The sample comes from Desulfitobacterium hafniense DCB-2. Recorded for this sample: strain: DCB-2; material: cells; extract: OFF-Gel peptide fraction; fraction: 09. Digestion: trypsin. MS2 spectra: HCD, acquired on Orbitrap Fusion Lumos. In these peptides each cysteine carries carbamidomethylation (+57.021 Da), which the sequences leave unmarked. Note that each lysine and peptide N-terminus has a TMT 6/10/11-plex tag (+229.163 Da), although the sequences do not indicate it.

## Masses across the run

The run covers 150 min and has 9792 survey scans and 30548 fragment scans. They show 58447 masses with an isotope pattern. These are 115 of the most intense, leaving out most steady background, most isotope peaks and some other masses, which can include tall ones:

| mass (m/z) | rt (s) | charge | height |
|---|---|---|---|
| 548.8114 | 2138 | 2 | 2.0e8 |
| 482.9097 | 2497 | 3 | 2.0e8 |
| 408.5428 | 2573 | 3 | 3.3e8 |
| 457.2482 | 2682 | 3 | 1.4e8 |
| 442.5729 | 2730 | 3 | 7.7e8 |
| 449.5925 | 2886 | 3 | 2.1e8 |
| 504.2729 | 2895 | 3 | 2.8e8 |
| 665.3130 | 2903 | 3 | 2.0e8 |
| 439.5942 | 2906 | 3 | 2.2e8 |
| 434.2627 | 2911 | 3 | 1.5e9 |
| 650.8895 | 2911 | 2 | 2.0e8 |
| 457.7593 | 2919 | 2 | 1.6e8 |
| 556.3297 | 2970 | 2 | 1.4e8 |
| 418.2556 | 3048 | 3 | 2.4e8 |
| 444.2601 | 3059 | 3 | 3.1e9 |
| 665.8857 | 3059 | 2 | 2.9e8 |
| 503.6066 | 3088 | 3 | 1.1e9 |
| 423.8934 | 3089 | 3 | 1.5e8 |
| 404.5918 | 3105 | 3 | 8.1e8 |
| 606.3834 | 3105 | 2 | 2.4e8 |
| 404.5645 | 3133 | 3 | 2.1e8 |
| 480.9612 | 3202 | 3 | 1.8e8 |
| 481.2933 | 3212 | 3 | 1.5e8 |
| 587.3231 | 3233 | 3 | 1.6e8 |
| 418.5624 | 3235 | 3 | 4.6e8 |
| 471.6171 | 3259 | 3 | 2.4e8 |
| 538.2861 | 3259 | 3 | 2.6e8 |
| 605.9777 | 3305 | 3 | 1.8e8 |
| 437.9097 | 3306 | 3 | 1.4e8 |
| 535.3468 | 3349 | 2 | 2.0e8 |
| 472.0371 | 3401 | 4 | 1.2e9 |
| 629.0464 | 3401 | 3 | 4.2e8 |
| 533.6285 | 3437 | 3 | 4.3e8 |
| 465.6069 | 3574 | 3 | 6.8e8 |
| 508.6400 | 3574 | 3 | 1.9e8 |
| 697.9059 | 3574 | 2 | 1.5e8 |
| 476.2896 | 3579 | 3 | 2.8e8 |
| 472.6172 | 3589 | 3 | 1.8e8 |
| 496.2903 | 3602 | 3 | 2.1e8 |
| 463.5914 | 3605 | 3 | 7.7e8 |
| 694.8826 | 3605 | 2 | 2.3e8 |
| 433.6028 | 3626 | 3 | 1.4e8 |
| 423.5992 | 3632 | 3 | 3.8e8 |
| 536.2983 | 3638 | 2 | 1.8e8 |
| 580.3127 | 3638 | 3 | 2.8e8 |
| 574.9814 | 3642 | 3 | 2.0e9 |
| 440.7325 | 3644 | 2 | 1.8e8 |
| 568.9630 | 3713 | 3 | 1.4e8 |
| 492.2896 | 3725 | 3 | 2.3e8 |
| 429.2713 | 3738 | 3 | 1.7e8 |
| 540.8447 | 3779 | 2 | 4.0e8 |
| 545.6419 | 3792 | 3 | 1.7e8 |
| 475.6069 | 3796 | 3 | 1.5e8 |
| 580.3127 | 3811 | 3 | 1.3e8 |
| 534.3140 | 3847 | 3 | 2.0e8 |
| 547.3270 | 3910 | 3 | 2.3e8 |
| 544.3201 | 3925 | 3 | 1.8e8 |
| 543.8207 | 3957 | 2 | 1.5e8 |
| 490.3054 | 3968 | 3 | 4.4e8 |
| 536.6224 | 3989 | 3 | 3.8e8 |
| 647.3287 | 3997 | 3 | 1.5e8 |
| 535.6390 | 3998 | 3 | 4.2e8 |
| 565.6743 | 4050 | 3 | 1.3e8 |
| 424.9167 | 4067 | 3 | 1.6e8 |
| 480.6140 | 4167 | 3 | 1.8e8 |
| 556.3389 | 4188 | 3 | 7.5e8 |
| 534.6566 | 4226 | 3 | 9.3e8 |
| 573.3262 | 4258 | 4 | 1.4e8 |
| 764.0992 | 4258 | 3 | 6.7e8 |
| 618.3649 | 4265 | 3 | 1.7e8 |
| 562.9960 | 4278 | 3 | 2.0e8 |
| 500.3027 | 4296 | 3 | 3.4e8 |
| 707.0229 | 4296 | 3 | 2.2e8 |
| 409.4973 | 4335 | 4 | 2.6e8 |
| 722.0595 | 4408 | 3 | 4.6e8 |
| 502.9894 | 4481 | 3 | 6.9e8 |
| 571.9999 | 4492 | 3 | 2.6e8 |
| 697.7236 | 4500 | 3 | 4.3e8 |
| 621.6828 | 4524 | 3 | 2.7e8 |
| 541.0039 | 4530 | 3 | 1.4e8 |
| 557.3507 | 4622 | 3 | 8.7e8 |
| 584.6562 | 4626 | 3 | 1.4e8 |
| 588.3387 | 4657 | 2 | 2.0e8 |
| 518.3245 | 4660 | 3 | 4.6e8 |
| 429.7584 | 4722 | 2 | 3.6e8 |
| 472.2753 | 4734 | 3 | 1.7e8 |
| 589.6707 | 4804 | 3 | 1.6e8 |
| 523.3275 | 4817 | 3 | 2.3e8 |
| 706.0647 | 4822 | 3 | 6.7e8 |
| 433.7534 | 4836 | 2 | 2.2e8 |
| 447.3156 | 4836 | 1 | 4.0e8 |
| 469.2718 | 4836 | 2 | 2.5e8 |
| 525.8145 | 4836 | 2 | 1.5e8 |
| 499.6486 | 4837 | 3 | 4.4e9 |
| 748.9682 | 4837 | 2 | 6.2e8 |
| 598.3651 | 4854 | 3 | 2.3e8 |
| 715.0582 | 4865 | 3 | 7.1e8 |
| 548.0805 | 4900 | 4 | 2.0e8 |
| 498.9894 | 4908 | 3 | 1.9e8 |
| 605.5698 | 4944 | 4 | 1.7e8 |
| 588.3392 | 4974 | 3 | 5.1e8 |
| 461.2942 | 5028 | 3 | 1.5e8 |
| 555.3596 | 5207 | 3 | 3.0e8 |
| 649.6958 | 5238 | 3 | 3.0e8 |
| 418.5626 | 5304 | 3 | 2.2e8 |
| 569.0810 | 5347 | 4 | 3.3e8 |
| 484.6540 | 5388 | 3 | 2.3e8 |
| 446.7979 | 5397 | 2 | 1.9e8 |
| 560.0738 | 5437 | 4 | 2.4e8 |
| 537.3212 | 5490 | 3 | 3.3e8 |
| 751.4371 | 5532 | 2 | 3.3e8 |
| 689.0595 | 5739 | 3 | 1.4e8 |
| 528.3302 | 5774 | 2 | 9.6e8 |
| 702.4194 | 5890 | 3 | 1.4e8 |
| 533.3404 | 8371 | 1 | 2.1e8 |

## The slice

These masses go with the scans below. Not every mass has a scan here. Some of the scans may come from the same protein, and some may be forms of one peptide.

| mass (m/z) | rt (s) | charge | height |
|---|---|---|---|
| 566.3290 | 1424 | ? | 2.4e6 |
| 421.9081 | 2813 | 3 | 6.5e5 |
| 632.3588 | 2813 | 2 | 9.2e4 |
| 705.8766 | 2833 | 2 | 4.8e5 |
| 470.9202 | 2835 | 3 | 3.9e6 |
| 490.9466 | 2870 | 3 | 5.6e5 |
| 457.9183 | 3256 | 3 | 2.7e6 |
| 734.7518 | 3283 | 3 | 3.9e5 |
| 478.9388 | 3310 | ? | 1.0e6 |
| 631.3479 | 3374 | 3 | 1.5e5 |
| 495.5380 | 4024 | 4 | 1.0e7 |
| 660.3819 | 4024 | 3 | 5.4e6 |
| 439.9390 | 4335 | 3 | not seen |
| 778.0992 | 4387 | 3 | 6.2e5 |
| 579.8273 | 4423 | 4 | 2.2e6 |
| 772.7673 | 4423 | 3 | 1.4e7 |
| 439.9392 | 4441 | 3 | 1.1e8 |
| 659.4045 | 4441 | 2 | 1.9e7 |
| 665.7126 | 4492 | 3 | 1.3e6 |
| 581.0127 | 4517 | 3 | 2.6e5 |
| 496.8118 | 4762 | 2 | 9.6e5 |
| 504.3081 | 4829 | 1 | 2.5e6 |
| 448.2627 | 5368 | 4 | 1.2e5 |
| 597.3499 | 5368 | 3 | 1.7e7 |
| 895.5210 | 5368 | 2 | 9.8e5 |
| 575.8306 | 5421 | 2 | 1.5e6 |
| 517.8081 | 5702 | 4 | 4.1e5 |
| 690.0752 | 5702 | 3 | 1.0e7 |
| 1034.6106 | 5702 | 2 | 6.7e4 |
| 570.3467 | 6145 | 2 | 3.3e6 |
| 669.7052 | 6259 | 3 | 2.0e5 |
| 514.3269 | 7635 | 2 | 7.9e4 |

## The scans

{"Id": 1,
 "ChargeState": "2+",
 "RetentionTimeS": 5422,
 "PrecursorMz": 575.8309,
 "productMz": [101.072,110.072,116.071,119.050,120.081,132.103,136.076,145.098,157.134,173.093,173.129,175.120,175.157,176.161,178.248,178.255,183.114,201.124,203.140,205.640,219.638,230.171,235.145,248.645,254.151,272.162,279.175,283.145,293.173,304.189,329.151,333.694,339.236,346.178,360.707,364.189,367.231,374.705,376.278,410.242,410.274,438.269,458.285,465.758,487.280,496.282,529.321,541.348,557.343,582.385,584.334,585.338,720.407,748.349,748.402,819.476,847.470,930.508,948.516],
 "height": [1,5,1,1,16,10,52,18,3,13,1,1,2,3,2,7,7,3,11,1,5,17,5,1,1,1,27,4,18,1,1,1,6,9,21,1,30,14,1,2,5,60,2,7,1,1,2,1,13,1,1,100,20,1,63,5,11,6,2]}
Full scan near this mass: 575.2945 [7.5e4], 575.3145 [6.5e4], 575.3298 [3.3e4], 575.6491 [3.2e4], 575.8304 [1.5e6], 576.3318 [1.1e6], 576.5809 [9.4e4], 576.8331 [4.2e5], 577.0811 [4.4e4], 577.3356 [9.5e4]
First choice: HAFYVTAL
ID confidence: near certain
Alternative assignments: none close
From: Adenylosuccinate lyase (Dhaf_1473, B8FP00)
Fragment annotation:
- b3, 585.338
- b4, 748.402
- b2, 438.269
- imm. Y, 136.076
- b1, 367.231
- a4, 720.407
- int(TA-CO), 145.098
- whole tag, 230.171
- imm. F, 120.081
- b4++, 374.705
- int(TA), 173.093
- a3, 557.343
- y2, 203.140
- b5, 847.470
- y1, 132.103
- int(YVT-H2O), 346.178
- b6-H2O++, 465.758
- int(VT-H2O), 183.114
- b6-H2O, 930.508
- a1, 339.236
- imm. H, 110.072
- a2, 410.274
- a5, 819.476
- int(VT), 201.124
- b6, 948.516
- int(YVT), 364.189
- int(VT-CO), 173.129
- int(VTA-H2O), 254.151
- y3, 304.189
- int(VTA), 272.162

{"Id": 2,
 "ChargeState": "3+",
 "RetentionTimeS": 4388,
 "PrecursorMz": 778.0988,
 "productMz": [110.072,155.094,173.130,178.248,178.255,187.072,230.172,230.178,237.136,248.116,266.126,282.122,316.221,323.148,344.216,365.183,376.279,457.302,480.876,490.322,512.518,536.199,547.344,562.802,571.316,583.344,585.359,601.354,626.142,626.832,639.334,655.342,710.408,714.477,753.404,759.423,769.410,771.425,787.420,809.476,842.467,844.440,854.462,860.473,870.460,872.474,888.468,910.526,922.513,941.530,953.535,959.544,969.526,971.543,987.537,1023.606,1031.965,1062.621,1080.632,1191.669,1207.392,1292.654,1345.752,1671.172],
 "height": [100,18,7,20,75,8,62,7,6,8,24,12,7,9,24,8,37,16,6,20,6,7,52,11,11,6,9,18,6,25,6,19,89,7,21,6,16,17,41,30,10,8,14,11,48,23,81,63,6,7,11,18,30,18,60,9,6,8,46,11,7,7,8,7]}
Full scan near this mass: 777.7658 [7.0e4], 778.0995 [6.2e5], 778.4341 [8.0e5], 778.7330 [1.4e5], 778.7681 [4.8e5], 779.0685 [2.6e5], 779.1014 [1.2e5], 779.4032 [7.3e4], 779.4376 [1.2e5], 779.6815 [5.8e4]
First choice: none found

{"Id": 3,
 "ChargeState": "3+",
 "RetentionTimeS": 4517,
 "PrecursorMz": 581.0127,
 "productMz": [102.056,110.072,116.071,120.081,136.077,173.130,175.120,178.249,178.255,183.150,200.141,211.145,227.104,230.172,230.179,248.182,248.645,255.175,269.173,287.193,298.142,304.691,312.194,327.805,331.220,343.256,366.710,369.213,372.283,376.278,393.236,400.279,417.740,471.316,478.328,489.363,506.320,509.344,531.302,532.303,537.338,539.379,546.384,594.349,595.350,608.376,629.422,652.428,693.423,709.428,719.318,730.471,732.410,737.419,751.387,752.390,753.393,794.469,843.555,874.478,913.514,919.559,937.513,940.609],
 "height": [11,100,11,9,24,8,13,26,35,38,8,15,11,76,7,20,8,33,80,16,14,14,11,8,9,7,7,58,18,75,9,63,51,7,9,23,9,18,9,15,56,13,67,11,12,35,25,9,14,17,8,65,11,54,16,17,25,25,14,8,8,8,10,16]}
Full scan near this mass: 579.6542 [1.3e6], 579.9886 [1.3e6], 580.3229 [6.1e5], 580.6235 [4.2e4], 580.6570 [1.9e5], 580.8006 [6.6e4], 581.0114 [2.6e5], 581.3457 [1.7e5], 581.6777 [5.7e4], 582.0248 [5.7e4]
First choice: GIHAEPITM[Oxidation]GLK
ID confidence: near certain
Alternative assignments: none close
From: Adenylosuccinate lyase (Dhaf_1473, B8FP00)
Fragment annotation:
- imm. H, 110.072
- b3++, 269.173
- whole tag, 230.172
- y1, 376.278
- y3, 546.384
- y5-CH4SO, 730.471
- b2, 400.279
- b5++, 369.213
- b3, 537.338
- b5, 737.419
- b6++, 417.740
- int(PI-CO), 183.150
- b4, 608.376
- y5, 794.469
- y4-CH4SO, 629.422
- y2, 489.363
- a2, 372.283
- a3, 509.344
- a5, 709.428
- y7-CH4SO, 940.609
- b1, 287.193
- int(PI), 211.145
- y4, 693.423
- y6-CH4SO, 843.555
- b4++, 304.691
- int(AEP), 298.142
- int(PIT), 312.194
- imm. E, 102.056
- int(EP), 227.104

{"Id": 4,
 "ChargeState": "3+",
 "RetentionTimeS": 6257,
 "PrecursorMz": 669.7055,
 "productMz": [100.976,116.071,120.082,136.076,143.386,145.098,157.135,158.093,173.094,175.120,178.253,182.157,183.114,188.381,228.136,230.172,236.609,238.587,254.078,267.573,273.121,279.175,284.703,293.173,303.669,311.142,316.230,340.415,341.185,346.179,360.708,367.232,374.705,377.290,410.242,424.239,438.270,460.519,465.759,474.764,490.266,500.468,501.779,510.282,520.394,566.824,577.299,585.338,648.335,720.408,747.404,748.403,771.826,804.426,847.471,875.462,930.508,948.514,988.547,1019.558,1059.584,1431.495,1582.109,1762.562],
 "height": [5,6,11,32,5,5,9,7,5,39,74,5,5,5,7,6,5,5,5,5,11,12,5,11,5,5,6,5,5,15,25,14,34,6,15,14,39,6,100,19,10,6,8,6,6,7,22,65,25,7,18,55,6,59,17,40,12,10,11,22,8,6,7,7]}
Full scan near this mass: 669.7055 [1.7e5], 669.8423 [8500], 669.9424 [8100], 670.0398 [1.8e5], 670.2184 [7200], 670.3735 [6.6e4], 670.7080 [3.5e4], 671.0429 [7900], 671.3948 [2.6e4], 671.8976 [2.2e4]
Compared with scan 1, the neutral mass is about 856.45 Da heavier. Shared peaks include scan 1's b1, b2, b3, b4, b4++, b5 and b6. Moved by the same mass: scan 1's y1 to 988.547 (y10 here), y2 to 1059.584 (y11 here).
First choice: HAFYVTALAGVASSLDR
ID confidence: near certain
Alternative assignments: none close
From: Adenylosuccinate lyase (Dhaf_1473, B8FP00)
Fragment annotation:
- b6-H2O++, 465.759
- b3, 585.338
- y8, 804.426
- b4, 748.403
- y9, 875.462
- y1, 175.120
- b2, 438.270
- b4++, 374.705
- imm. Y, 136.076
- y6, 648.335
- y5, 577.299
- b7, 1019.558
- b6++, 474.764
- y7, 747.404
- b5, 847.471
- b1, 367.232
- b5++, 424.239
- b6-H2O, 930.508
- b3++, 293.173
- imm. F, 120.082
- y2-NH3, 273.121
- y10, 988.547
- b6, 948.514
- y4, 490.266
- y11, 1059.584
- a4, 720.408
- y1-NH3, 158.093
- b8++, 566.824
- int(AGV), 228.136
- b7++, 510.282
- whole tag, 230.172
- int(TA), 173.094
- int(FY), 311.142
- int(TA-CO), 145.098

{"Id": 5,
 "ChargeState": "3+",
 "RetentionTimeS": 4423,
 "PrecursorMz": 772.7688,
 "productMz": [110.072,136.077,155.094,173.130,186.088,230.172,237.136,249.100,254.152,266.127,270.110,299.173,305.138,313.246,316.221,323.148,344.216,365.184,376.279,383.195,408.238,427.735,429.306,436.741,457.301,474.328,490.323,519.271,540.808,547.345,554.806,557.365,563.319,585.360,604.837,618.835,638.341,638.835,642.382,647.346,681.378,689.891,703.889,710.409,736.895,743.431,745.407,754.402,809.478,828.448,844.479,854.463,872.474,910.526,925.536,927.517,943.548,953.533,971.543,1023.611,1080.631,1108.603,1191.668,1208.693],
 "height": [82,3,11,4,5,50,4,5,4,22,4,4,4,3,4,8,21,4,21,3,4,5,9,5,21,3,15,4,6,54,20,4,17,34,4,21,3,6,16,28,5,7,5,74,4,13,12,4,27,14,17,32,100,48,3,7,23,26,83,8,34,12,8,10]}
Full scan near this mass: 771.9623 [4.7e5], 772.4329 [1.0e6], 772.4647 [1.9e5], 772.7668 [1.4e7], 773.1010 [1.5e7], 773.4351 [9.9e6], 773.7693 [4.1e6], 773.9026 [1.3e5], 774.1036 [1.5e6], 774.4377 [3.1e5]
First choice: NLQGETVHQGITVYGNK
ID confidence: near certain
Alternative assignments: none close
From: Glucose-6-phosphate isomerase (pgi, B8G1G1)
Fragment annotation:
- b6, 872.474
- b7, 971.543
- imm. H, 110.072
- y4, 710.409
- y3, 547.345
- whole tag, 230.172
- y6, 910.526
- y8, 1080.631
- b3, 585.360
- b6-H2O, 854.463
- b10++, 647.346
- y5, 809.478
- b7-H2O, 953.533
- a7, 943.548
- int(HQ), 266.127
- b2, 457.301
- b1, 344.216
- b9++, 618.835
- y1, 376.279
- b8++, 554.806
- a6, 844.479
- b4, 642.382
- y2, 490.323
- b8, 1108.603
- b12-H2O++, 745.407
- y9, 1208.693
- a2, 429.306
- int(HQG), 323.148
- y7, 1023.611
- y9-NH3, 1191.668
- b10-NH3++, 638.835
- int(QG), 186.088
- b11++, 703.889
- int(VH), 237.136
- int(LQG), 299.173
- a3, 557.365
- a1, 316.221
- imm. Y, 136.077
- b10-H2O++, 638.341

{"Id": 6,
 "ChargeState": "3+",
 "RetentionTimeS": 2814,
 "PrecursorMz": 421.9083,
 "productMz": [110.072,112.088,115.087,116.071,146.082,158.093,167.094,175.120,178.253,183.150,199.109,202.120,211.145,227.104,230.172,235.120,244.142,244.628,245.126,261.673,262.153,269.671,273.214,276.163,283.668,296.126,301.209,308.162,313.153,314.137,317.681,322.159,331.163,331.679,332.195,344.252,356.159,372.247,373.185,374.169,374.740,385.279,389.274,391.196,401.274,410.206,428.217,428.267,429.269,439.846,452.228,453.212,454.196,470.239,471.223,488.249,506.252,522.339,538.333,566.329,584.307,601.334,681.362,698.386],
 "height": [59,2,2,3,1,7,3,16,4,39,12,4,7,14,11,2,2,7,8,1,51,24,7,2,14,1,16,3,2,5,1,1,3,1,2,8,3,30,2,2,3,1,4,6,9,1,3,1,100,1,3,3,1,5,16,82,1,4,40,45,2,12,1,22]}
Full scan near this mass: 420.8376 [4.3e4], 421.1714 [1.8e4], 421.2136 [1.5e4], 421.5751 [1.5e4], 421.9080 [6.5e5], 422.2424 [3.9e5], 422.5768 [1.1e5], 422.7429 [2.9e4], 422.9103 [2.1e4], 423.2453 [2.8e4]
First choice: AAGHPLPESR
ID confidence: near certain
Alternative assignments: none close
From: Glucose-6-phosphate isomerase (pgi, B8G1G1)
Fragment annotation:
- b3, 429.269
- y4, 488.249
- imm. H, 110.072
- y2, 262.153
- b4, 566.329
- a4, 538.333
- int(PL-CO), 183.150
- b2, 372.247
- y6, 698.386
- y1, 175.120
- y4-NH3, 471.223
- b1, 301.209
- int(PE), 227.104
- b4++, 283.668
- int(PE-CO), 199.109
- y5, 601.334
- whole tag, 230.172
- a3, 401.274
- y2-NH3, 245.126
- a2, 344.252
- y4++, 244.628
- y1-NH3, 158.093
- int(PL), 211.145
- a1, 273.214
- y3, 391.196
- y4-H2O, 470.239
- int(PES), 314.137
- y2-H2O, 244.142
- b5++, 332.195
- y3-NH3, 374.169
- imm. R-NH3, 112.088
- int(HP), 235.120
- y5-NH3, 584.307
- y3-H2O, 373.185
- y6-NH3, 681.362
- int(PES-H2O), 296.126

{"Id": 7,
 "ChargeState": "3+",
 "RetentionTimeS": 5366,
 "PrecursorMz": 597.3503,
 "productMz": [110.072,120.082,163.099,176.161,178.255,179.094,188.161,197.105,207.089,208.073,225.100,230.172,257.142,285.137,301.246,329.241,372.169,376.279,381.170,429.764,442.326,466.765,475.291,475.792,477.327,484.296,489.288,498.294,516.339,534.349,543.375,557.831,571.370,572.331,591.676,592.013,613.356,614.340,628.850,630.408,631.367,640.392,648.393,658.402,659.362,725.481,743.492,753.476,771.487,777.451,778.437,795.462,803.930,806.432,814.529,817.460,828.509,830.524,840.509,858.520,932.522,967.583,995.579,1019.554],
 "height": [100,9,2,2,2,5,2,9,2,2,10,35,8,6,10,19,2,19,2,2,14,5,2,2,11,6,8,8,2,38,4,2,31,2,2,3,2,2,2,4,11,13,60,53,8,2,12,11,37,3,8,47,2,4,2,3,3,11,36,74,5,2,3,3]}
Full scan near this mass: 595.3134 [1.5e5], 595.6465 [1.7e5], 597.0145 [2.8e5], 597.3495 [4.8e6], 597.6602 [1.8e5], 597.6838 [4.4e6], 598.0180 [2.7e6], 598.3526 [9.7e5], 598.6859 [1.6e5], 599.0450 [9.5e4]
First choice: VLESLSHFNGTK
ID confidence: near certain
Alternative assignments: none close
From: UDP-N-acetylmuramate--L-alanine ligase (murC, Q24ZG1)
Fragment annotation:
- imm. H, 110.072
- b6, 858.520
- y4, 648.393
- b4, 658.402
- y5, 795.462
- y3, 534.349
- b5, 771.487
- b6-H2O, 840.509
- whole tag, 230.172
- b3, 571.370
- y1, 376.279
- b1, 329.241
- b2, 442.326
- b4-H2O, 640.392
- a5, 743.492
- y2, 477.327
- a6, 830.524
- y4-NH3, 631.367
- b5-H2O, 753.476
- int(SH), 225.100
- a1, 301.246
- imm. F, 120.082
- int(SH-CO), 197.105
- int(HF-CO), 257.142
- b7++, 498.294
- y5-NH3, 778.437
- b7-H2O++, 489.288
- int(HF), 285.137
- y6++, 466.765
- y6, 932.522
- a3, 543.375
- a4, 630.408
- y7, 1019.554
- y5-H2O, 777.451
- parent-NH3+++ M+1, 592.013
- b7, 995.579
- y3-H2O, 516.339
- parent-NH3+++, 591.676
- b9++, 628.850
- int(SH-H2O), 207.089
- a7, 967.583
- int(SHF), 372.169

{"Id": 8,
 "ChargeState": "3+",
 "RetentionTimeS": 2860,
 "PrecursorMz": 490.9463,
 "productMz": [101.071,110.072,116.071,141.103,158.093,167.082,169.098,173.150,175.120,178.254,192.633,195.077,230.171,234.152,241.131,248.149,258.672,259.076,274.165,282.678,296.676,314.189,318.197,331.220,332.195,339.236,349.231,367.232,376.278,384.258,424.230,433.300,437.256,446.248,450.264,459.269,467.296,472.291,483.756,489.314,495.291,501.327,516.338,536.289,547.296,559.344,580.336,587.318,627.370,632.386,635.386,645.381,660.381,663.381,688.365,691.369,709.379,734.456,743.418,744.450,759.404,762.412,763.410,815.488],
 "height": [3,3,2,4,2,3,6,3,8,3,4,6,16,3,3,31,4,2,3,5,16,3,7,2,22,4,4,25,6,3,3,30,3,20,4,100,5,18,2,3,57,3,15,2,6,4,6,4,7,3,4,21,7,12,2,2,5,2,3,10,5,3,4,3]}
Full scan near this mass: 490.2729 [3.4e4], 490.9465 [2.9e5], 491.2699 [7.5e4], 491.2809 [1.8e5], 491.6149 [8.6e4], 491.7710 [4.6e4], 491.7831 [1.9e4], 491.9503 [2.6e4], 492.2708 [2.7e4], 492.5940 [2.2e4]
First choice: HQPAVEM[Oxidation]GK
ID confidence: near certain
Alternative assignments: none close
From: Glucose-6-phosphate isomerase (pgi, B8G1G1)
Fragment annotation:
- b2, 495.291
- b2++, 248.149
- y2, 433.300
- b1, 367.232
- b4++, 332.195
- y4-CH4SO, 645.381
- b6++, 446.248
- whole tag, 230.171
- b3++, 296.676
- y3-CH4SO, 516.338
- b4, 663.381
- y5-CH4SO, 744.450
- y1, 376.278
- y3, 580.336
- int(PA), 169.098
- y4, 709.379
- a2, 467.296
- int(PA-CO), 141.103
- a1, 339.236
- a4, 635.386
- imm. Q, 101.071
- imm. H, 110.072
- y6-CH4SO, 815.488
- y4-H2O, 691.369

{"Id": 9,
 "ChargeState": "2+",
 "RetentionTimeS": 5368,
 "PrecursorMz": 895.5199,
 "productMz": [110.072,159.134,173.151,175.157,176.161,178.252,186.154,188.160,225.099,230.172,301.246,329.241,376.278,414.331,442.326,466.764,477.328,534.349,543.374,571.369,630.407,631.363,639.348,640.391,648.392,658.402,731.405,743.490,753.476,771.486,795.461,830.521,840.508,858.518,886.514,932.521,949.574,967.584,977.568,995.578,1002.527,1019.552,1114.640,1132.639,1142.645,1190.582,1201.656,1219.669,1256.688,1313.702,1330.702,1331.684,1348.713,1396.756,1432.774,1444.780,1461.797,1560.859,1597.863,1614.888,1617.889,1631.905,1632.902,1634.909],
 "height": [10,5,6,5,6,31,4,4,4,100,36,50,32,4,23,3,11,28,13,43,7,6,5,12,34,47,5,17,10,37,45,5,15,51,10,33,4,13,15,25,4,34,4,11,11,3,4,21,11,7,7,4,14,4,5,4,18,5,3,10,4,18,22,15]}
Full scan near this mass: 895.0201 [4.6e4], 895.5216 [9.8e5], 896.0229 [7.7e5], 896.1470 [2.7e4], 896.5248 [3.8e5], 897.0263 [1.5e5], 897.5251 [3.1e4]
The same neutral mass as scan 7, in a different charge state and at about the same time. Recurring here: scan 7's y1, y2, y3, y4, y5, y6, y6++ and y7.
First choice: VLESLSHFNGTK
ID confidence: near certain
Alternative assignments: none close
From: UDP-N-acetylmuramate--L-alanine ligase (murC, Q24ZG1)
Fragment annotation:
- whole tag, 230.172
- b6, 858.518
- b1, 329.241
- b4, 658.402
- y5, 795.461
- b3, 571.369
- b5, 771.486
- a1, 301.246
- y7, 1019.552
- y4, 648.392
- y6, 932.521
- y1, 376.278
- y3, 534.349
- b7, 995.578
- b2, 442.326
- y9, 1219.669
- y11, 1461.797
- a5, 743.490
- b7-H2O, 977.568
- b6-H2O, 840.508
- y10, 1348.713
- a7, 967.584
- a3, 543.374
- b4-H2O, 640.391
- y8, 1132.639
- b8, 1142.645
- b9, 1256.688
- y2, 477.328
- b5-H2O, 753.476
- parent-H2O++, 886.514
- imm. H, 110.072
- a4, 630.407
- b10, 1313.702
- y10-H2O, 1330.702
- y4-NH3, 631.363
- y11++, 731.405
- a6, 830.521
- y9-H2O, 1201.656
- b11-H2O, 1396.756
- y10-NH3, 1331.684
- y11-NH3, 1444.780
- y7-NH3, 1002.527
- int(SH), 225.099
- a2, 414.331
- y6++, 466.764

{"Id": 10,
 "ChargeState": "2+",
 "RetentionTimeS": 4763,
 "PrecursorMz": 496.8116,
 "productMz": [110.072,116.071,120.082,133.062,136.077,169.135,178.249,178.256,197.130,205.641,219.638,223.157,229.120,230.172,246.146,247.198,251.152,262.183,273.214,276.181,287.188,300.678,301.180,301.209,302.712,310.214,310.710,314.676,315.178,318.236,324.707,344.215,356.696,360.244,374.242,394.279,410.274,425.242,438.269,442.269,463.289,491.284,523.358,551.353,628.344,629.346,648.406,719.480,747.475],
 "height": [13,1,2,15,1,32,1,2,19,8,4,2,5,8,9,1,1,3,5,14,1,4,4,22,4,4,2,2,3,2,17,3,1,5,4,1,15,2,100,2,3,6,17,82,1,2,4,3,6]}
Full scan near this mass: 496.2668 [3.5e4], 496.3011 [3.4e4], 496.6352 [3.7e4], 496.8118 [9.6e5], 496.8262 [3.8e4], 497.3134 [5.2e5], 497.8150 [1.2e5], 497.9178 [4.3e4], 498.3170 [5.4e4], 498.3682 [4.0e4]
First choice: AHIPVLN
ID confidence: near certain
Alternative assignments: none close
From: UDP-N-acetylmuramate--L-alanine ligase (murC, Q24ZG1)
Fragment annotation:
- b2, 438.269
- b3, 551.353
- int(PV-CO), 169.135
- b1, 301.209
- int(PV), 197.130
- b4++, 324.707
- a3, 523.358
- a2, 410.274
- y1, 133.062
- imm. H, 110.072
- y2, 246.146
- whole tag, 230.172
- b5, 747.475
- a1, 273.214
- y2-NH3, 229.120
- b4, 648.406
- int(IPV), 310.214
- b5++, 374.242
- a5, 719.480
- y4, 442.269
- y4-NH3, 425.242
- int(HI-CO), 223.157
- int(HI), 251.152

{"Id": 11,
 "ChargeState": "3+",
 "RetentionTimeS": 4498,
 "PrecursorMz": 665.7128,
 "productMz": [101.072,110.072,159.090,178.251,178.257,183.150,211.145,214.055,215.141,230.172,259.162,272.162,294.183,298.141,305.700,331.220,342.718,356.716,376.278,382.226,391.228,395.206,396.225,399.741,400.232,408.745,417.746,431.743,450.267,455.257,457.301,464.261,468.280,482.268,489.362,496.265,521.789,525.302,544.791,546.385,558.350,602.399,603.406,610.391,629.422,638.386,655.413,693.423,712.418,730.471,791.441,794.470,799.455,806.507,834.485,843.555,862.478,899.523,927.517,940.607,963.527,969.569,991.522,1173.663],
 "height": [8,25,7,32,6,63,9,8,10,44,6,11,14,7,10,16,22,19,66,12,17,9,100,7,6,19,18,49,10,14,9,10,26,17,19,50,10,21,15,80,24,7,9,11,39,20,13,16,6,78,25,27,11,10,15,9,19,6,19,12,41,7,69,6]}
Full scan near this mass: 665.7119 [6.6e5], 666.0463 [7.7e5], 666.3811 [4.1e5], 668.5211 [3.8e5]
Against scan 3, this peptide measures about 254.10 Da heavier. Recurring here: scan 3's y1, y2, y3, y4 and y5. Shifted by that mass, divided by the ion's charge: scan 3's b3 to 791.441 (b5 here), b3++ to 396.225 (b5++ here), b4 to 862.478 (b6 here), b4++ to 431.743 (b6++ here), b5 to 991.522 (b7 here).
First choice: THGIH[Oxidation]AEPITM[Oxidation]GLK
ID confidence: very likely
Alternative assignments: none close
From: Adenylosuccinate lyase (Dhaf_1473, B8FP00)
Fragment annotation:
- b5++, 396.225
- y3, 546.385
- y5-CH4SO, 730.471
- b7, 991.522
- y1, 376.278
- int(PI-CO), 183.150
- b7++, 496.265
- b6++, 431.743
- whole tag, 230.172
- a7, 963.527
- y4-CH4SO, 629.422
- y5, 794.470
- b2, 468.280
- imm. H, 110.072
- b5, 791.441
- b3, 525.302
- b4, 638.386
- b6, 862.478
- y2, 489.362
- b1, 331.220
- y4, 693.423
- b8++, 544.791
- a6, 834.485
- y7-CH4SO, 940.607
- a4, 610.391
- b2-H2O, 450.267
- int(IT), 215.141
- y6-CH4SO, 843.555
- int(GIH[Oxidation]A), 395.206
- int(PI), 211.145
- int(AEP), 298.141

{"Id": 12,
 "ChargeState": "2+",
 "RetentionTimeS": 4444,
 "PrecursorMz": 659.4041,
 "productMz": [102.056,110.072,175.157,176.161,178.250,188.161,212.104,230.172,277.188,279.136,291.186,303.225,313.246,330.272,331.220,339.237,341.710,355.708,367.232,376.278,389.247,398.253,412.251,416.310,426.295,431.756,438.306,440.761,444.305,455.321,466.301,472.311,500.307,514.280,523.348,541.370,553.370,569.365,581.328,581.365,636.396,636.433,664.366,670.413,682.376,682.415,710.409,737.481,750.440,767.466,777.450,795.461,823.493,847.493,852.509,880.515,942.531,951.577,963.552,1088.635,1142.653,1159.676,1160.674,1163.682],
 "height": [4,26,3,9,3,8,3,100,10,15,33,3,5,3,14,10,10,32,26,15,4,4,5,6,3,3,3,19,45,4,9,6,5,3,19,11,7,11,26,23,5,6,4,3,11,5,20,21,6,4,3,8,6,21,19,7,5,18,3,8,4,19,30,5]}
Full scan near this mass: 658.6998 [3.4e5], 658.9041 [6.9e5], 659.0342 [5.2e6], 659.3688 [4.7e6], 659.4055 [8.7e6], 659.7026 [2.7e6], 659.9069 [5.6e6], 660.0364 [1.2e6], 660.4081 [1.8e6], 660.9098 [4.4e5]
First choice: HVDTIFK
ID confidence: near certain
Alternative assignments: none close
From: Adenylosuccinate lyase (Dhaf_1473, B8FP00)
Fragment annotation:
- whole tag, 230.172
- imm. H, 110.072
- b1, 367.232
- b3, 581.328
- y4, 737.481
- y5, 852.509
- y2, 523.348
- y6, 951.577
- y1, 376.278
- b4, 682.376
- a1, 339.237
- b2, 466.301
- b5, 795.461
- y3, 636.433
- b6, 942.531
- b4-H2O, 664.366
- a5, 767.466
- a2, 438.306
- b5-H2O, 777.450

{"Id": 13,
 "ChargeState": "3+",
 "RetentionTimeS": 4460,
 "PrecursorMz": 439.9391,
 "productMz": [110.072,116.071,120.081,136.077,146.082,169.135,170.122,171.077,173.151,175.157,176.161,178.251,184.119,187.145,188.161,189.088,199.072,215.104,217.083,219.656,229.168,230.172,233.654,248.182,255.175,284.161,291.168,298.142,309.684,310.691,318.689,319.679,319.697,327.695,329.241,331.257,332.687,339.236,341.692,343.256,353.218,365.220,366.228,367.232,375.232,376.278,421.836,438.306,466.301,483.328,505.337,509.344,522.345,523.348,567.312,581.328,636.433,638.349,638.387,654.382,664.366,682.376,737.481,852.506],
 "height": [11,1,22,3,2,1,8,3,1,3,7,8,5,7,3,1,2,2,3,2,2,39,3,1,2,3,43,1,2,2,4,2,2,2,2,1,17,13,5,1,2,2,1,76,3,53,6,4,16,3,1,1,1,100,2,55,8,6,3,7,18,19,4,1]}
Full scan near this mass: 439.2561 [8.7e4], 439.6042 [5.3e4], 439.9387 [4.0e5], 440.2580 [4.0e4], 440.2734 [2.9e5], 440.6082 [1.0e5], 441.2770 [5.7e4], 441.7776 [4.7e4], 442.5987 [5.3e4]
The same neutral mass as scan 12, in a different charge state and at about the same time. The peaks in common include scan 12's b2, b3, b4, y1, y2, y3, y4 and y5.
First choice: HVDTIFK
ID confidence: near certain
Alternative assignments: none close
From: Adenylosuccinate lyase (Dhaf_1473, B8FP00)
Fragment annotation:
- y2, 523.348
- b1, 367.232
- b3, 581.328
- y1, 376.278
- b3++, 291.168
- whole tag, 230.172
- imm. F, 120.081
- b4, 682.376
- b4-H2O, 664.366
- b4-H2O++, 332.687
- b2, 466.301
- a1, 339.236
- imm. H, 110.072
- y3, 636.433
- a4, 654.382
- b1++, 184.119
- b4++, 341.692
- y4, 737.481
- a2, 438.306
- b2++, 233.654
- int(DT), 217.083
- int(VD), 215.104
- int(DT-H2O), 199.072
- y2-H2O, 505.337
- int(DT-CO), 189.088
- y5, 852.506

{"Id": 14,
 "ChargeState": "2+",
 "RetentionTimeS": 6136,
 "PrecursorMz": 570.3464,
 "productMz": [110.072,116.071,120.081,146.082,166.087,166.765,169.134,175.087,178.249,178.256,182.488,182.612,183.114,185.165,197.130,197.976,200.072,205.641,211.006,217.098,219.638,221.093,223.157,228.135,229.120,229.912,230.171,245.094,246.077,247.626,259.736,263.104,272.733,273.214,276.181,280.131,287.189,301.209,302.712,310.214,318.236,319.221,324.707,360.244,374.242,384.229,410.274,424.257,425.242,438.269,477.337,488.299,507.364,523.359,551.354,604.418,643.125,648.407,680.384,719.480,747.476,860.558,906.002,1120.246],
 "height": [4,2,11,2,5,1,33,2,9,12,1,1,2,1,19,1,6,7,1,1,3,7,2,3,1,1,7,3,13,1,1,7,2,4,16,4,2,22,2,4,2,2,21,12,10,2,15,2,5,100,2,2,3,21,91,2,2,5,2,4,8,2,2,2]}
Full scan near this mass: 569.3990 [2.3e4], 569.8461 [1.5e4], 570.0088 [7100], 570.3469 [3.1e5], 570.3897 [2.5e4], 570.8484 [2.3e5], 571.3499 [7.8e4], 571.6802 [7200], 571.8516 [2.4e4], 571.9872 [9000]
Against scan 10, the neutral mass is about 147.07 Da heavier. The peaks in common include that scan's b1, b2, b3, b4, b4++, b5 and b5++. Shifted by that mass: scan 10's y1 to 280.131 (y2 here).
First choice: AHIPVLNF
ID confidence: near certain
Alternative assignments: none close
From: UDP-N-acetylmuramate--L-alanine ligase (murC, Q24ZG1)
Fragment annotation:
- b2, 438.269
- b3, 551.354
- int(PV-CO), 169.134
- b1, 301.209
- b4++, 324.707
- a3, 523.359
- int(PV), 197.130
- a2, 410.274
- imm. F, 120.081
- b5++, 374.242
- b5, 747.476
- y2-NH3, 263.104
- whole tag, 230.171
- b4, 648.407
- y1, 166.087
- imm. H, 110.072
- a5, 719.480
- y2, 280.131
- a1, 273.214
- int(IPV), 310.214
- int(LN), 228.135
- int(PVLN), 424.257
- b6, 860.558

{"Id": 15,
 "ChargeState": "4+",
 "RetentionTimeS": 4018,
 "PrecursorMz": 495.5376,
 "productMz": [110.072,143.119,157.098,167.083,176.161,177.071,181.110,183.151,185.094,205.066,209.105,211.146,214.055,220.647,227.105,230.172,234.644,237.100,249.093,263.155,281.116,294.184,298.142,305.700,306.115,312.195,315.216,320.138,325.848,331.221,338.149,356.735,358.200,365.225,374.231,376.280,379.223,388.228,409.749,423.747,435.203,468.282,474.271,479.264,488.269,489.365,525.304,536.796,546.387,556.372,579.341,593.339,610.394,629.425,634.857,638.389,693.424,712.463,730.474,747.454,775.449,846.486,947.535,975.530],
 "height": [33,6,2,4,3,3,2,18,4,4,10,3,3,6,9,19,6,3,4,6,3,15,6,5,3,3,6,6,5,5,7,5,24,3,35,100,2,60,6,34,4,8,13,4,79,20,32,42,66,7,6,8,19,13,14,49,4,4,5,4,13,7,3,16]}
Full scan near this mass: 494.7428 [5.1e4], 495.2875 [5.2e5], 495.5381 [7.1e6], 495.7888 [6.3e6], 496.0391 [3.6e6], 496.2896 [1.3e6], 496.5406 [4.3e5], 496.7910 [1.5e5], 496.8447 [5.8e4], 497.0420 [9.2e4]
Against scan 11, this peptide measures about 16.00 Da lighter. The peaks in common include that scan's b1, b2, b3, b4, y1, y2, y3 and y4. Moved by the same mass, divided by the ion's charge: scan 11's b5 to 775.449, b5++ to 388.228, b6 to 846.486, b6++ to 423.747, b7 to 975.530.
First choice: THGIHAEPITM[Oxidation]GLK
ID confidence: near certain
Alternative assignments: none close
From: Adenylosuccinate lyase (Dhaf_1473, B8FP00)
Fragment annotation:
- y1, 376.280
- b7++, 488.269
- y3, 546.387
- b5++, 388.228
- b4, 638.389
- b8++, 536.796
- b6++, 423.747
- imm. H, 110.072
- b3, 525.304
- b8+++, 358.200
- y2, 489.365
- whole tag, 230.172
- a4, 610.394
- int(PI-CO), 183.151
- b7, 975.530
- int(PIT-H2O), 294.184
- b10-H2O++, 634.857
- y4-CH4SO, 629.425
- b5, 775.449
- int(HA), 209.105
- int(EP), 227.105
- b2, 468.282
- b9++, 593.339
- int(HAE), 338.149
- b6, 846.486
- int(HAE-H2O), 320.138
- b2++, 234.644
- int(AEP), 298.142
- b3++, 263.155
- b1, 331.221
- y5-CH4SO, 730.474
- b7+++, 325.848
- a5, 747.454
- int(M[Oxidation]G), 205.066
- y4, 693.424
- b7-H2O++, 479.264
- int(TM[Oxidation]), 249.093
- int(HAEP), 435.203
- int(PI), 211.146
- int(PIT), 312.195
- a7, 947.535
- int(M[Oxidation]G-CO), 177.071
- int(TM[Oxidation]G), 306.115
- int(HA-CO), 181.110
- b5-H2O++, 379.223

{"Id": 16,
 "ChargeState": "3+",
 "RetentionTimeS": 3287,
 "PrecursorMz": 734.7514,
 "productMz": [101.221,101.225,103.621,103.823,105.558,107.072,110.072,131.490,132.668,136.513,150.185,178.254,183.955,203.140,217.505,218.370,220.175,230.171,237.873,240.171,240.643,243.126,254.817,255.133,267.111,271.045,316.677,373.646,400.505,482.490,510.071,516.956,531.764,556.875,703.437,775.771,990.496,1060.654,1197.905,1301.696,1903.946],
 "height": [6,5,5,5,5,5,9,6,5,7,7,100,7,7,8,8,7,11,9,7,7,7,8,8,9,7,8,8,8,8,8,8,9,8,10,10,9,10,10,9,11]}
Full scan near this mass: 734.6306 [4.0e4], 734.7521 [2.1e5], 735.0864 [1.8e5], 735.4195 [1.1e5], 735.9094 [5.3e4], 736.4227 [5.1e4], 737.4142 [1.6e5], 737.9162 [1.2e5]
First choice: unassigned

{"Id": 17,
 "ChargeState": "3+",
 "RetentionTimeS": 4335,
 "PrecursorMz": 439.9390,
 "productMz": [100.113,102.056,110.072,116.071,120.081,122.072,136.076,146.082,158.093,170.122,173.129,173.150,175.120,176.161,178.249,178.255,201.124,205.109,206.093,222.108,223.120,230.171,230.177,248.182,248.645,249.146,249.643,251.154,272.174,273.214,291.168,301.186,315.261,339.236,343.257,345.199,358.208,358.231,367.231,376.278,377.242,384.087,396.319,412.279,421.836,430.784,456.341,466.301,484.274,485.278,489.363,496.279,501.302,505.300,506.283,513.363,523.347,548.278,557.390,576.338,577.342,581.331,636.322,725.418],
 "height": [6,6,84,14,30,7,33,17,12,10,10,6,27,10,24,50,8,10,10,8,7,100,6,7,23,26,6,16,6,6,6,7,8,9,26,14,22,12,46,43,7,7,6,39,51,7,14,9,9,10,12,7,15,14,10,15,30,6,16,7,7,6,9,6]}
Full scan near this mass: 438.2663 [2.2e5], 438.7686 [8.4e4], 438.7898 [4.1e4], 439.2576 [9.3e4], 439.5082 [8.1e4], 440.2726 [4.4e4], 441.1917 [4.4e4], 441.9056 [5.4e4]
The same precursor as scan 13, but 2 min earlier. Shared peaks include scan 13's b1, b2, b3, b3++, y1 and y2.
First choice: HVDTIFK
ID confidence: very likely
Alternative assignments: none close
From: Adenylosuccinate lyase (Dhaf_1473, B8FP00)
Fragment annotation:
- whole tag, 230.171
- imm. H, 110.072
- b1, 367.231
- y1, 376.278
- imm. F, 120.081
- y2, 523.347
- b2, 466.301
- a1, 339.236
- b3++, 291.168
- b3, 581.331

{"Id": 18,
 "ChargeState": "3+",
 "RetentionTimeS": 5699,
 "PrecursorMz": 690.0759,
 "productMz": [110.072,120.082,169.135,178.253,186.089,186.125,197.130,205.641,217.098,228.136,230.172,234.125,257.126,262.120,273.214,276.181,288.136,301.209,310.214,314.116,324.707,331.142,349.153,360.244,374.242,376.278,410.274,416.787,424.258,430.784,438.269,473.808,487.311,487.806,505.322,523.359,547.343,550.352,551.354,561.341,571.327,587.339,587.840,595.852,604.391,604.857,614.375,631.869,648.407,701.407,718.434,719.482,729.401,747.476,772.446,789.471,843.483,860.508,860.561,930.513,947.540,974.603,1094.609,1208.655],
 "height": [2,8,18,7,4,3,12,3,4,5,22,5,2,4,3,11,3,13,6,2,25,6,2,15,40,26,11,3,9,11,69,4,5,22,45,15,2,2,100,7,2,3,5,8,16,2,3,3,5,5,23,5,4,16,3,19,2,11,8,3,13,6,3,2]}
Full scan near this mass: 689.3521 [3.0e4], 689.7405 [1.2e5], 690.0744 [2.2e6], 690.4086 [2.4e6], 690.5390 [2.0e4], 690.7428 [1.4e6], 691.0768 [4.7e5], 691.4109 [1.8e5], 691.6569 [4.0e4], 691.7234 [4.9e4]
Compared with scan 14, the neutral mass is about 928.53 Da heavier. The peaks in common include that scan's b1, b2, b3, b4, b4++, b5, b5++ and b6. Moved by the same mass: that scan's y1 to 1094.609 (y8 here), y2 to 1208.655 (y9 here).
First choice: AHIPVLNFSAANVEK
ID confidence: near certain
Alternative assignments: none close
From: UDP-N-acetylmuramate--L-alanine ligase (murC, Q24ZG1)
Fragment annotation:
- b3, 551.354
- b2, 438.269
- y2, 505.322
- b5++, 374.242
- y1, 376.278
- b4++, 324.707
- y4, 718.434
- b7++, 487.806
- whole tag, 230.172
- y5, 789.471
- int(PV-CO), 169.135
- b5, 747.476
- y3, 604.391
- a3, 523.359
- b1, 301.209
- y7, 947.540
- int(PV), 197.130
- y6, 860.508
- b6++, 430.784
- b3++, 276.181
- a2, 410.274
- int(PVLN), 424.258
- imm. F, 120.082
- b9-H2O++, 595.852
- b6, 860.561
- b8++, 561.341
- b7, 974.603
- int(IPV), 310.214
- int(NFS-H2O), 331.142
- b4, 648.407
- y2-H2O, 487.311
- int(LN), 228.136
- int(NF-CO), 234.125
- y4-NH3, 701.407
- a5, 719.482
- int(NF), 262.120
- int(AN), 186.089
- y8, 1094.609
- y5-NH3, 772.446
- y7-NH3, 930.513
- a1, 273.214
- y6-NH3, 843.483
- y9, 1208.655
- b9++, 604.857
- int(AAN), 257.126
- int(NFS), 349.153
- int(PVLNF), 571.327
- imm. H, 110.072

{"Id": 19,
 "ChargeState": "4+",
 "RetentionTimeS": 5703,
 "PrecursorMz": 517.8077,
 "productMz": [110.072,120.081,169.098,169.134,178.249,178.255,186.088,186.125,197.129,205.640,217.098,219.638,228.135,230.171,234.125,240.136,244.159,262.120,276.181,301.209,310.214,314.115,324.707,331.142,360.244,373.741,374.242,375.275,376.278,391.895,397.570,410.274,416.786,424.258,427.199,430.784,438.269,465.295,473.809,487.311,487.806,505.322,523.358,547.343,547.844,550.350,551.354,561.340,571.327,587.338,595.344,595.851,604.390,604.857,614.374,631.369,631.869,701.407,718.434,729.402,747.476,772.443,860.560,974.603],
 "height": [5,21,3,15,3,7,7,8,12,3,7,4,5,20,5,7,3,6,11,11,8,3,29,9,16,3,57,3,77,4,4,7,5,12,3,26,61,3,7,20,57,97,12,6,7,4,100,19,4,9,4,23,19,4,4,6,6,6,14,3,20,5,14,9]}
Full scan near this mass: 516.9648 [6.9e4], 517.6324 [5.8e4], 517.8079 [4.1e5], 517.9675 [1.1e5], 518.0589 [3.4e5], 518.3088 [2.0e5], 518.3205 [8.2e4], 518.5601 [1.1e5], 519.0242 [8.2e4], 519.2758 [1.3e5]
The same neutral mass as scan 18, at another charge and at about the same time. The peaks in common include scan 18's b7, b7++, b8++, b9++, y1, y2, y3 and y4.
First choice: AHIPVLNFSAANVEK
ID confidence: near certain
Alternative assignments: none close
From: UDP-N-acetylmuramate--L-alanine ligase (murC, Q24ZG1)
Fragment annotation:
- b3, 551.354
- y2, 505.322
- y1, 376.278
- b2, 438.269
- b5++, 374.242
- b7++, 487.806
- b4++, 324.707
- b6++, 430.784
- b9-H2O++, 595.851
- imm. F, 120.081
- b5, 747.476
- whole tag, 230.171
- y2-H2O, 487.311
- y3, 604.390
- b8++, 561.340
- int(PV-CO), 169.134
- y4, 718.434
- b6, 860.560
- int(PVLN), 424.258
- a3, 523.358
- int(PV), 197.129
- b3++, 276.181
- b1, 301.209
- b7, 974.603
- int(IPV), 310.214
- a2, 410.274
- int(AN), 186.088
- y4-NH3, 701.407
- b10-H2O++ M+1, 631.869
- b10-H2O++, 631.369
- int(NF), 262.120
- int(LN), 228.135
- int(NF-CO), 234.125
- y5-NH3, 772.443
- imm. H, 110.072
- b9++, 604.857
- int(PVLNF), 571.327
- b2++, 219.638
- y2-H2O++, 244.159

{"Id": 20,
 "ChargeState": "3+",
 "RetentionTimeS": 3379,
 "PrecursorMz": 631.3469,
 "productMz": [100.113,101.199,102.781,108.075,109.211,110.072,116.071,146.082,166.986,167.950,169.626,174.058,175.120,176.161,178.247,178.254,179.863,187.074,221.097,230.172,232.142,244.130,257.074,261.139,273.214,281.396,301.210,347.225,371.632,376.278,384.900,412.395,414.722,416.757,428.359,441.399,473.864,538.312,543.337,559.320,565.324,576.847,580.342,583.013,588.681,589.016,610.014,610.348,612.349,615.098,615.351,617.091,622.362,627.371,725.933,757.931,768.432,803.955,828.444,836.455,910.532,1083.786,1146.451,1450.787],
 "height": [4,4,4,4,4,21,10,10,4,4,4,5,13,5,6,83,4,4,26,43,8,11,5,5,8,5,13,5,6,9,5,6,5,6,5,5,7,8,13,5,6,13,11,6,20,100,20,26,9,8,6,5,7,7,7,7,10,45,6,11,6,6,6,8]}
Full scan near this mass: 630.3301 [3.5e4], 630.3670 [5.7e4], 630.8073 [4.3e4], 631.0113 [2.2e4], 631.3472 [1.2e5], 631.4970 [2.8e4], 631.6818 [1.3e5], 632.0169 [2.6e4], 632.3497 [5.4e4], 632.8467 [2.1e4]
First choice: ALEHKDTLM[Oxidation]M[Oxidation]GR
ID confidence: likely
Alternative assignments: none close
From: Adenylosuccinate lyase (Dhaf_1473, B8FP00), if the peptide is right
Fragment annotation:
- whole tag, 230.172
- parent-CH4SO+++ M+1, 610.348
- imm. H, 110.072
- parent-CH4SO+++, 610.014
- b6++, 576.847
- y1, 175.120
- b3, 543.337
- b1, 301.210
- y2, 232.142
- a1, 273.214
- b7++, 627.371

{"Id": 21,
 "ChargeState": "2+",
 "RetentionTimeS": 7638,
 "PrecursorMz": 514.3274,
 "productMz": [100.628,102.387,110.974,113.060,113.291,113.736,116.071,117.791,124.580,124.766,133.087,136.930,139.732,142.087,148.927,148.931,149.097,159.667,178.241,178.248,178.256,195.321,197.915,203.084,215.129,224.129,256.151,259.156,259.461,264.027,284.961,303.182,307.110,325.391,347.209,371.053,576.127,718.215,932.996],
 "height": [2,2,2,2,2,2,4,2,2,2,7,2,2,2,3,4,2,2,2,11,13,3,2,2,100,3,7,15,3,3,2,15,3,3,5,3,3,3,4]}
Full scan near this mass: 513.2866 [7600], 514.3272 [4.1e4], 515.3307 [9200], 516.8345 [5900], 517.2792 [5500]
First choice: unidentified

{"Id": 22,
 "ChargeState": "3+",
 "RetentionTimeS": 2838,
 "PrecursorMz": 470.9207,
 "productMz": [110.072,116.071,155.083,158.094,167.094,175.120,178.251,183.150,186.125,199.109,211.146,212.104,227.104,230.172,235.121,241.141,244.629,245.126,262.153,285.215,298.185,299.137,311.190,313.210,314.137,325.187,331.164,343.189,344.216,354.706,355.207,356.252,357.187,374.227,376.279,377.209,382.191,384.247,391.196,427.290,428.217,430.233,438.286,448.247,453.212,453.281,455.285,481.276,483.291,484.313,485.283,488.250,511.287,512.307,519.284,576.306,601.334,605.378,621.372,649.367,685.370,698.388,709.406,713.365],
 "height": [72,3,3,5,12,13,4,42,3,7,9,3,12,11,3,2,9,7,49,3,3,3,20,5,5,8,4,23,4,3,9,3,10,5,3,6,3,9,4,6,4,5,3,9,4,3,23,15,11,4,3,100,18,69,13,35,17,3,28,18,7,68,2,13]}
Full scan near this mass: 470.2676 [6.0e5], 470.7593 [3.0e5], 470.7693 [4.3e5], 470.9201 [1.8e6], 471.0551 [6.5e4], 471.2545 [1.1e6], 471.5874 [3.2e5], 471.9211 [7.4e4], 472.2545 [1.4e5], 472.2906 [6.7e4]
Relative to scan 6, this peptide measures about 147.04 Da heavier. The peaks in common include that scan's y1, y2, y3, y4, y4++, y5 and y6. Moved by the same mass, divided by the ion's charge: scan 6's b1 to 448.247 (b2 here), b2 to 519.284 (b3 here), b3 to 576.306 (b4 here), b4 to 713.365 (b5 here), b4++ to 357.187 (b5++ here).
First choice: M[Oxidation]AAGHPLPESR
ID confidence: near certain
Alternative assignments: none close
From: Glucose-6-phosphate isomerase (pgi, B8G1G1)
Fragment annotation:
- y4, 488.250
- imm. H, 110.072
- b4-CH4SO, 512.307
- y6, 698.388
- y2, 262.153
- int(PL-CO), 183.150
- b4, 576.306
- b3-CH4SO, 455.285
- b5-CH4SO, 649.367
- y5, 601.334
- y1, 175.120
- b3, 519.284
- b5, 713.365
- int(PE), 227.104
- whole tag, 230.172
- b5++, 357.187
- b2-CH4SO, 384.247
- y4++, 244.629
- int(PL), 211.146
- b2, 448.247
- a5, 685.370
- int(PE-CO), 199.109
- y2-NH3, 245.126
- b1, 377.209
- int(PES), 314.137
- y1-NH3, 158.094
- b2-H2O, 430.233
- y3, 391.196
- int(HP), 235.121

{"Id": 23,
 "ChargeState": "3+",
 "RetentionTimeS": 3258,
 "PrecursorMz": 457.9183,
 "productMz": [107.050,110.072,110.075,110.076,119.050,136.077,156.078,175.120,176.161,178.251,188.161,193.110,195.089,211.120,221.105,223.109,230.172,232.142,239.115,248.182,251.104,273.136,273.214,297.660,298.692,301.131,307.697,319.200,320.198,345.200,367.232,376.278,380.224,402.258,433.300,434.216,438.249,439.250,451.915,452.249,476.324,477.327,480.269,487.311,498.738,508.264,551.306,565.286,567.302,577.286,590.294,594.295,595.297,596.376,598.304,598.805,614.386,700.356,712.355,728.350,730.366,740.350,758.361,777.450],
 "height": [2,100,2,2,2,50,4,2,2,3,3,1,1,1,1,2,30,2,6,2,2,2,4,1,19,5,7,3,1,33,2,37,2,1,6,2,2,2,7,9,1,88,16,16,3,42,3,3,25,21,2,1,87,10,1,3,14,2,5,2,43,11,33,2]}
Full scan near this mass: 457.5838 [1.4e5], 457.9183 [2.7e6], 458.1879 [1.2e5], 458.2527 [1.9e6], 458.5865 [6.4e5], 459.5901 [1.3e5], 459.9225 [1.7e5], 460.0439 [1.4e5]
First choice: DYSYHTK
ID confidence: near certain
Alternative assignments: none close
From: Adenylosuccinate lyase (Dhaf_1473, B8FP00)
Fragment annotation:
- imm. H, 110.072
- y2, 477.327
- b3, 595.297
- imm. Y, 136.077
- a4, 730.366
- b2, 508.264
- y1, 376.278
- b1, 345.200
- b4, 758.361
- whole tag, 230.172
- a3, 567.302
- b3-H2O, 577.286
- y3-H2O++, 298.692
- a2, 480.269
- y3, 614.386
- b4-H2O, 740.350
- y3-H2O, 596.376
- parent-H2O+++ M+1, 452.249
- parent-H2O+++, 451.915
- y3++, 307.697
- int(HT), 239.115
- int(YH), 301.131
- b6++, 498.738
- int(YH-CO), 273.136
- y4-H2O++, 380.224
- int(YS-CO), 223.109
- int(YS), 251.104
- y4, 777.450
- int(HT-CO), 211.120
- int(HT-H2O), 221.105

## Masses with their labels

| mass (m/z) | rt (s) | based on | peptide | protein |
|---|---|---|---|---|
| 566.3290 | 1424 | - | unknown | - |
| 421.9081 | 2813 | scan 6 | AAGHPLPESR | pgi |
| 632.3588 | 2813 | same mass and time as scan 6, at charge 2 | AAGHPLPESR | pgi |
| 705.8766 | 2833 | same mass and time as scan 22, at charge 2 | M[Oxidation]AAGHPLPESR | pgi |
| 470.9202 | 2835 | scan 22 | M[Oxidation]AAGHPLPESR | pgi |
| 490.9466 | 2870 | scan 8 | HQPAVEM[Oxidation]GK | pgi |
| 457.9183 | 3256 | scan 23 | DYSYHTK | Adenylosuccinate lyase (B8FP00) |
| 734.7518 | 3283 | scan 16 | unknown | - |
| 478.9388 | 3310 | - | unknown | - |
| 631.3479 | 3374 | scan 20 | ALEHKDTLM[Oxidation]M[Oxidation]GR (uncertain) | Adenylosuccinate lyase (B8FP00), if the peptide is right |
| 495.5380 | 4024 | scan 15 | THGIHAEPITM[Oxidation]GLK | Adenylosuccinate lyase (B8FP00) |
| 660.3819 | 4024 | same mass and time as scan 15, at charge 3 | THGIHAEPITM[Oxidation]GLK | Adenylosuccinate lyase (B8FP00) |
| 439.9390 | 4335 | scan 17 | HVDTIFK | Adenylosuccinate lyase (B8FP00) |
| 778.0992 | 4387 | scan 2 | unknown | - |
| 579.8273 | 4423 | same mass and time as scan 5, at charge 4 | NLQGETVHQGITVYGNK | pgi |
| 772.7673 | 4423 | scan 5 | NLQGETVHQGITVYGNK | pgi |
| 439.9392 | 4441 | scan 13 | HVDTIFK | Adenylosuccinate lyase (B8FP00) |
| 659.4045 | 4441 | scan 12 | HVDTIFK | Adenylosuccinate lyase (B8FP00) |
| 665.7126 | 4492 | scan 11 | THGIH[Oxidation]AEPITM[Oxidation]GLK | Adenylosuccinate lyase (B8FP00) |
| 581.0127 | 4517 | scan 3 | GIHAEPITM[Oxidation]GLK | Adenylosuccinate lyase (B8FP00) |
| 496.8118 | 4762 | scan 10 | AHIPVLN | murC |
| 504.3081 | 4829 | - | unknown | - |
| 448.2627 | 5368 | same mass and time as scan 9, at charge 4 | VLESLSHFNGTK | murC |
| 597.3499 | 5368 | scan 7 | VLESLSHFNGTK | murC |
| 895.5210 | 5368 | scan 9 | VLESLSHFNGTK | murC |
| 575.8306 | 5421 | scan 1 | HAFYVTAL | Adenylosuccinate lyase (B8FP00) |
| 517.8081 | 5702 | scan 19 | AHIPVLNFSAANVEK | murC |
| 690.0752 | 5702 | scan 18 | AHIPVLNFSAANVEK | murC |
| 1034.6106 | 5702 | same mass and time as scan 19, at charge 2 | AHIPVLNFSAANVEK | murC |
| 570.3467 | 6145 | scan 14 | AHIPVLNF | murC |
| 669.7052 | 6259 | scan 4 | HAFYVTALAGVASSLDR | Adenylosuccinate lyase (B8FP00) |
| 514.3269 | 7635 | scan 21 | unknown | - |

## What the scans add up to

- Scans 1, 3, 4, 11, 12, 13, 15, 17 and 23: 6 peptides of Adenylosuccinate lyase (Dhaf_1473, B8FP00). These scans cover residues 140-153, 219-235 and 413-426 of its 431 residues. Scan 20 may belong here too.
- Scans 5, 6, 8 and 22: 4 peptides of Glucose-6-phosphate isomerase (pgi, B8G1G1). These scans cover residues 329-345, 447-455 and 515-525 of its 533 residues.
- Scans 7, 9, 10, 14, 18 and 19: 4 peptides of UDP-N-acetylmuramate--L-alanine ligase (murC, Q24ZG1). These scans cover residues 48-62 and 295-306 of its 449 residues.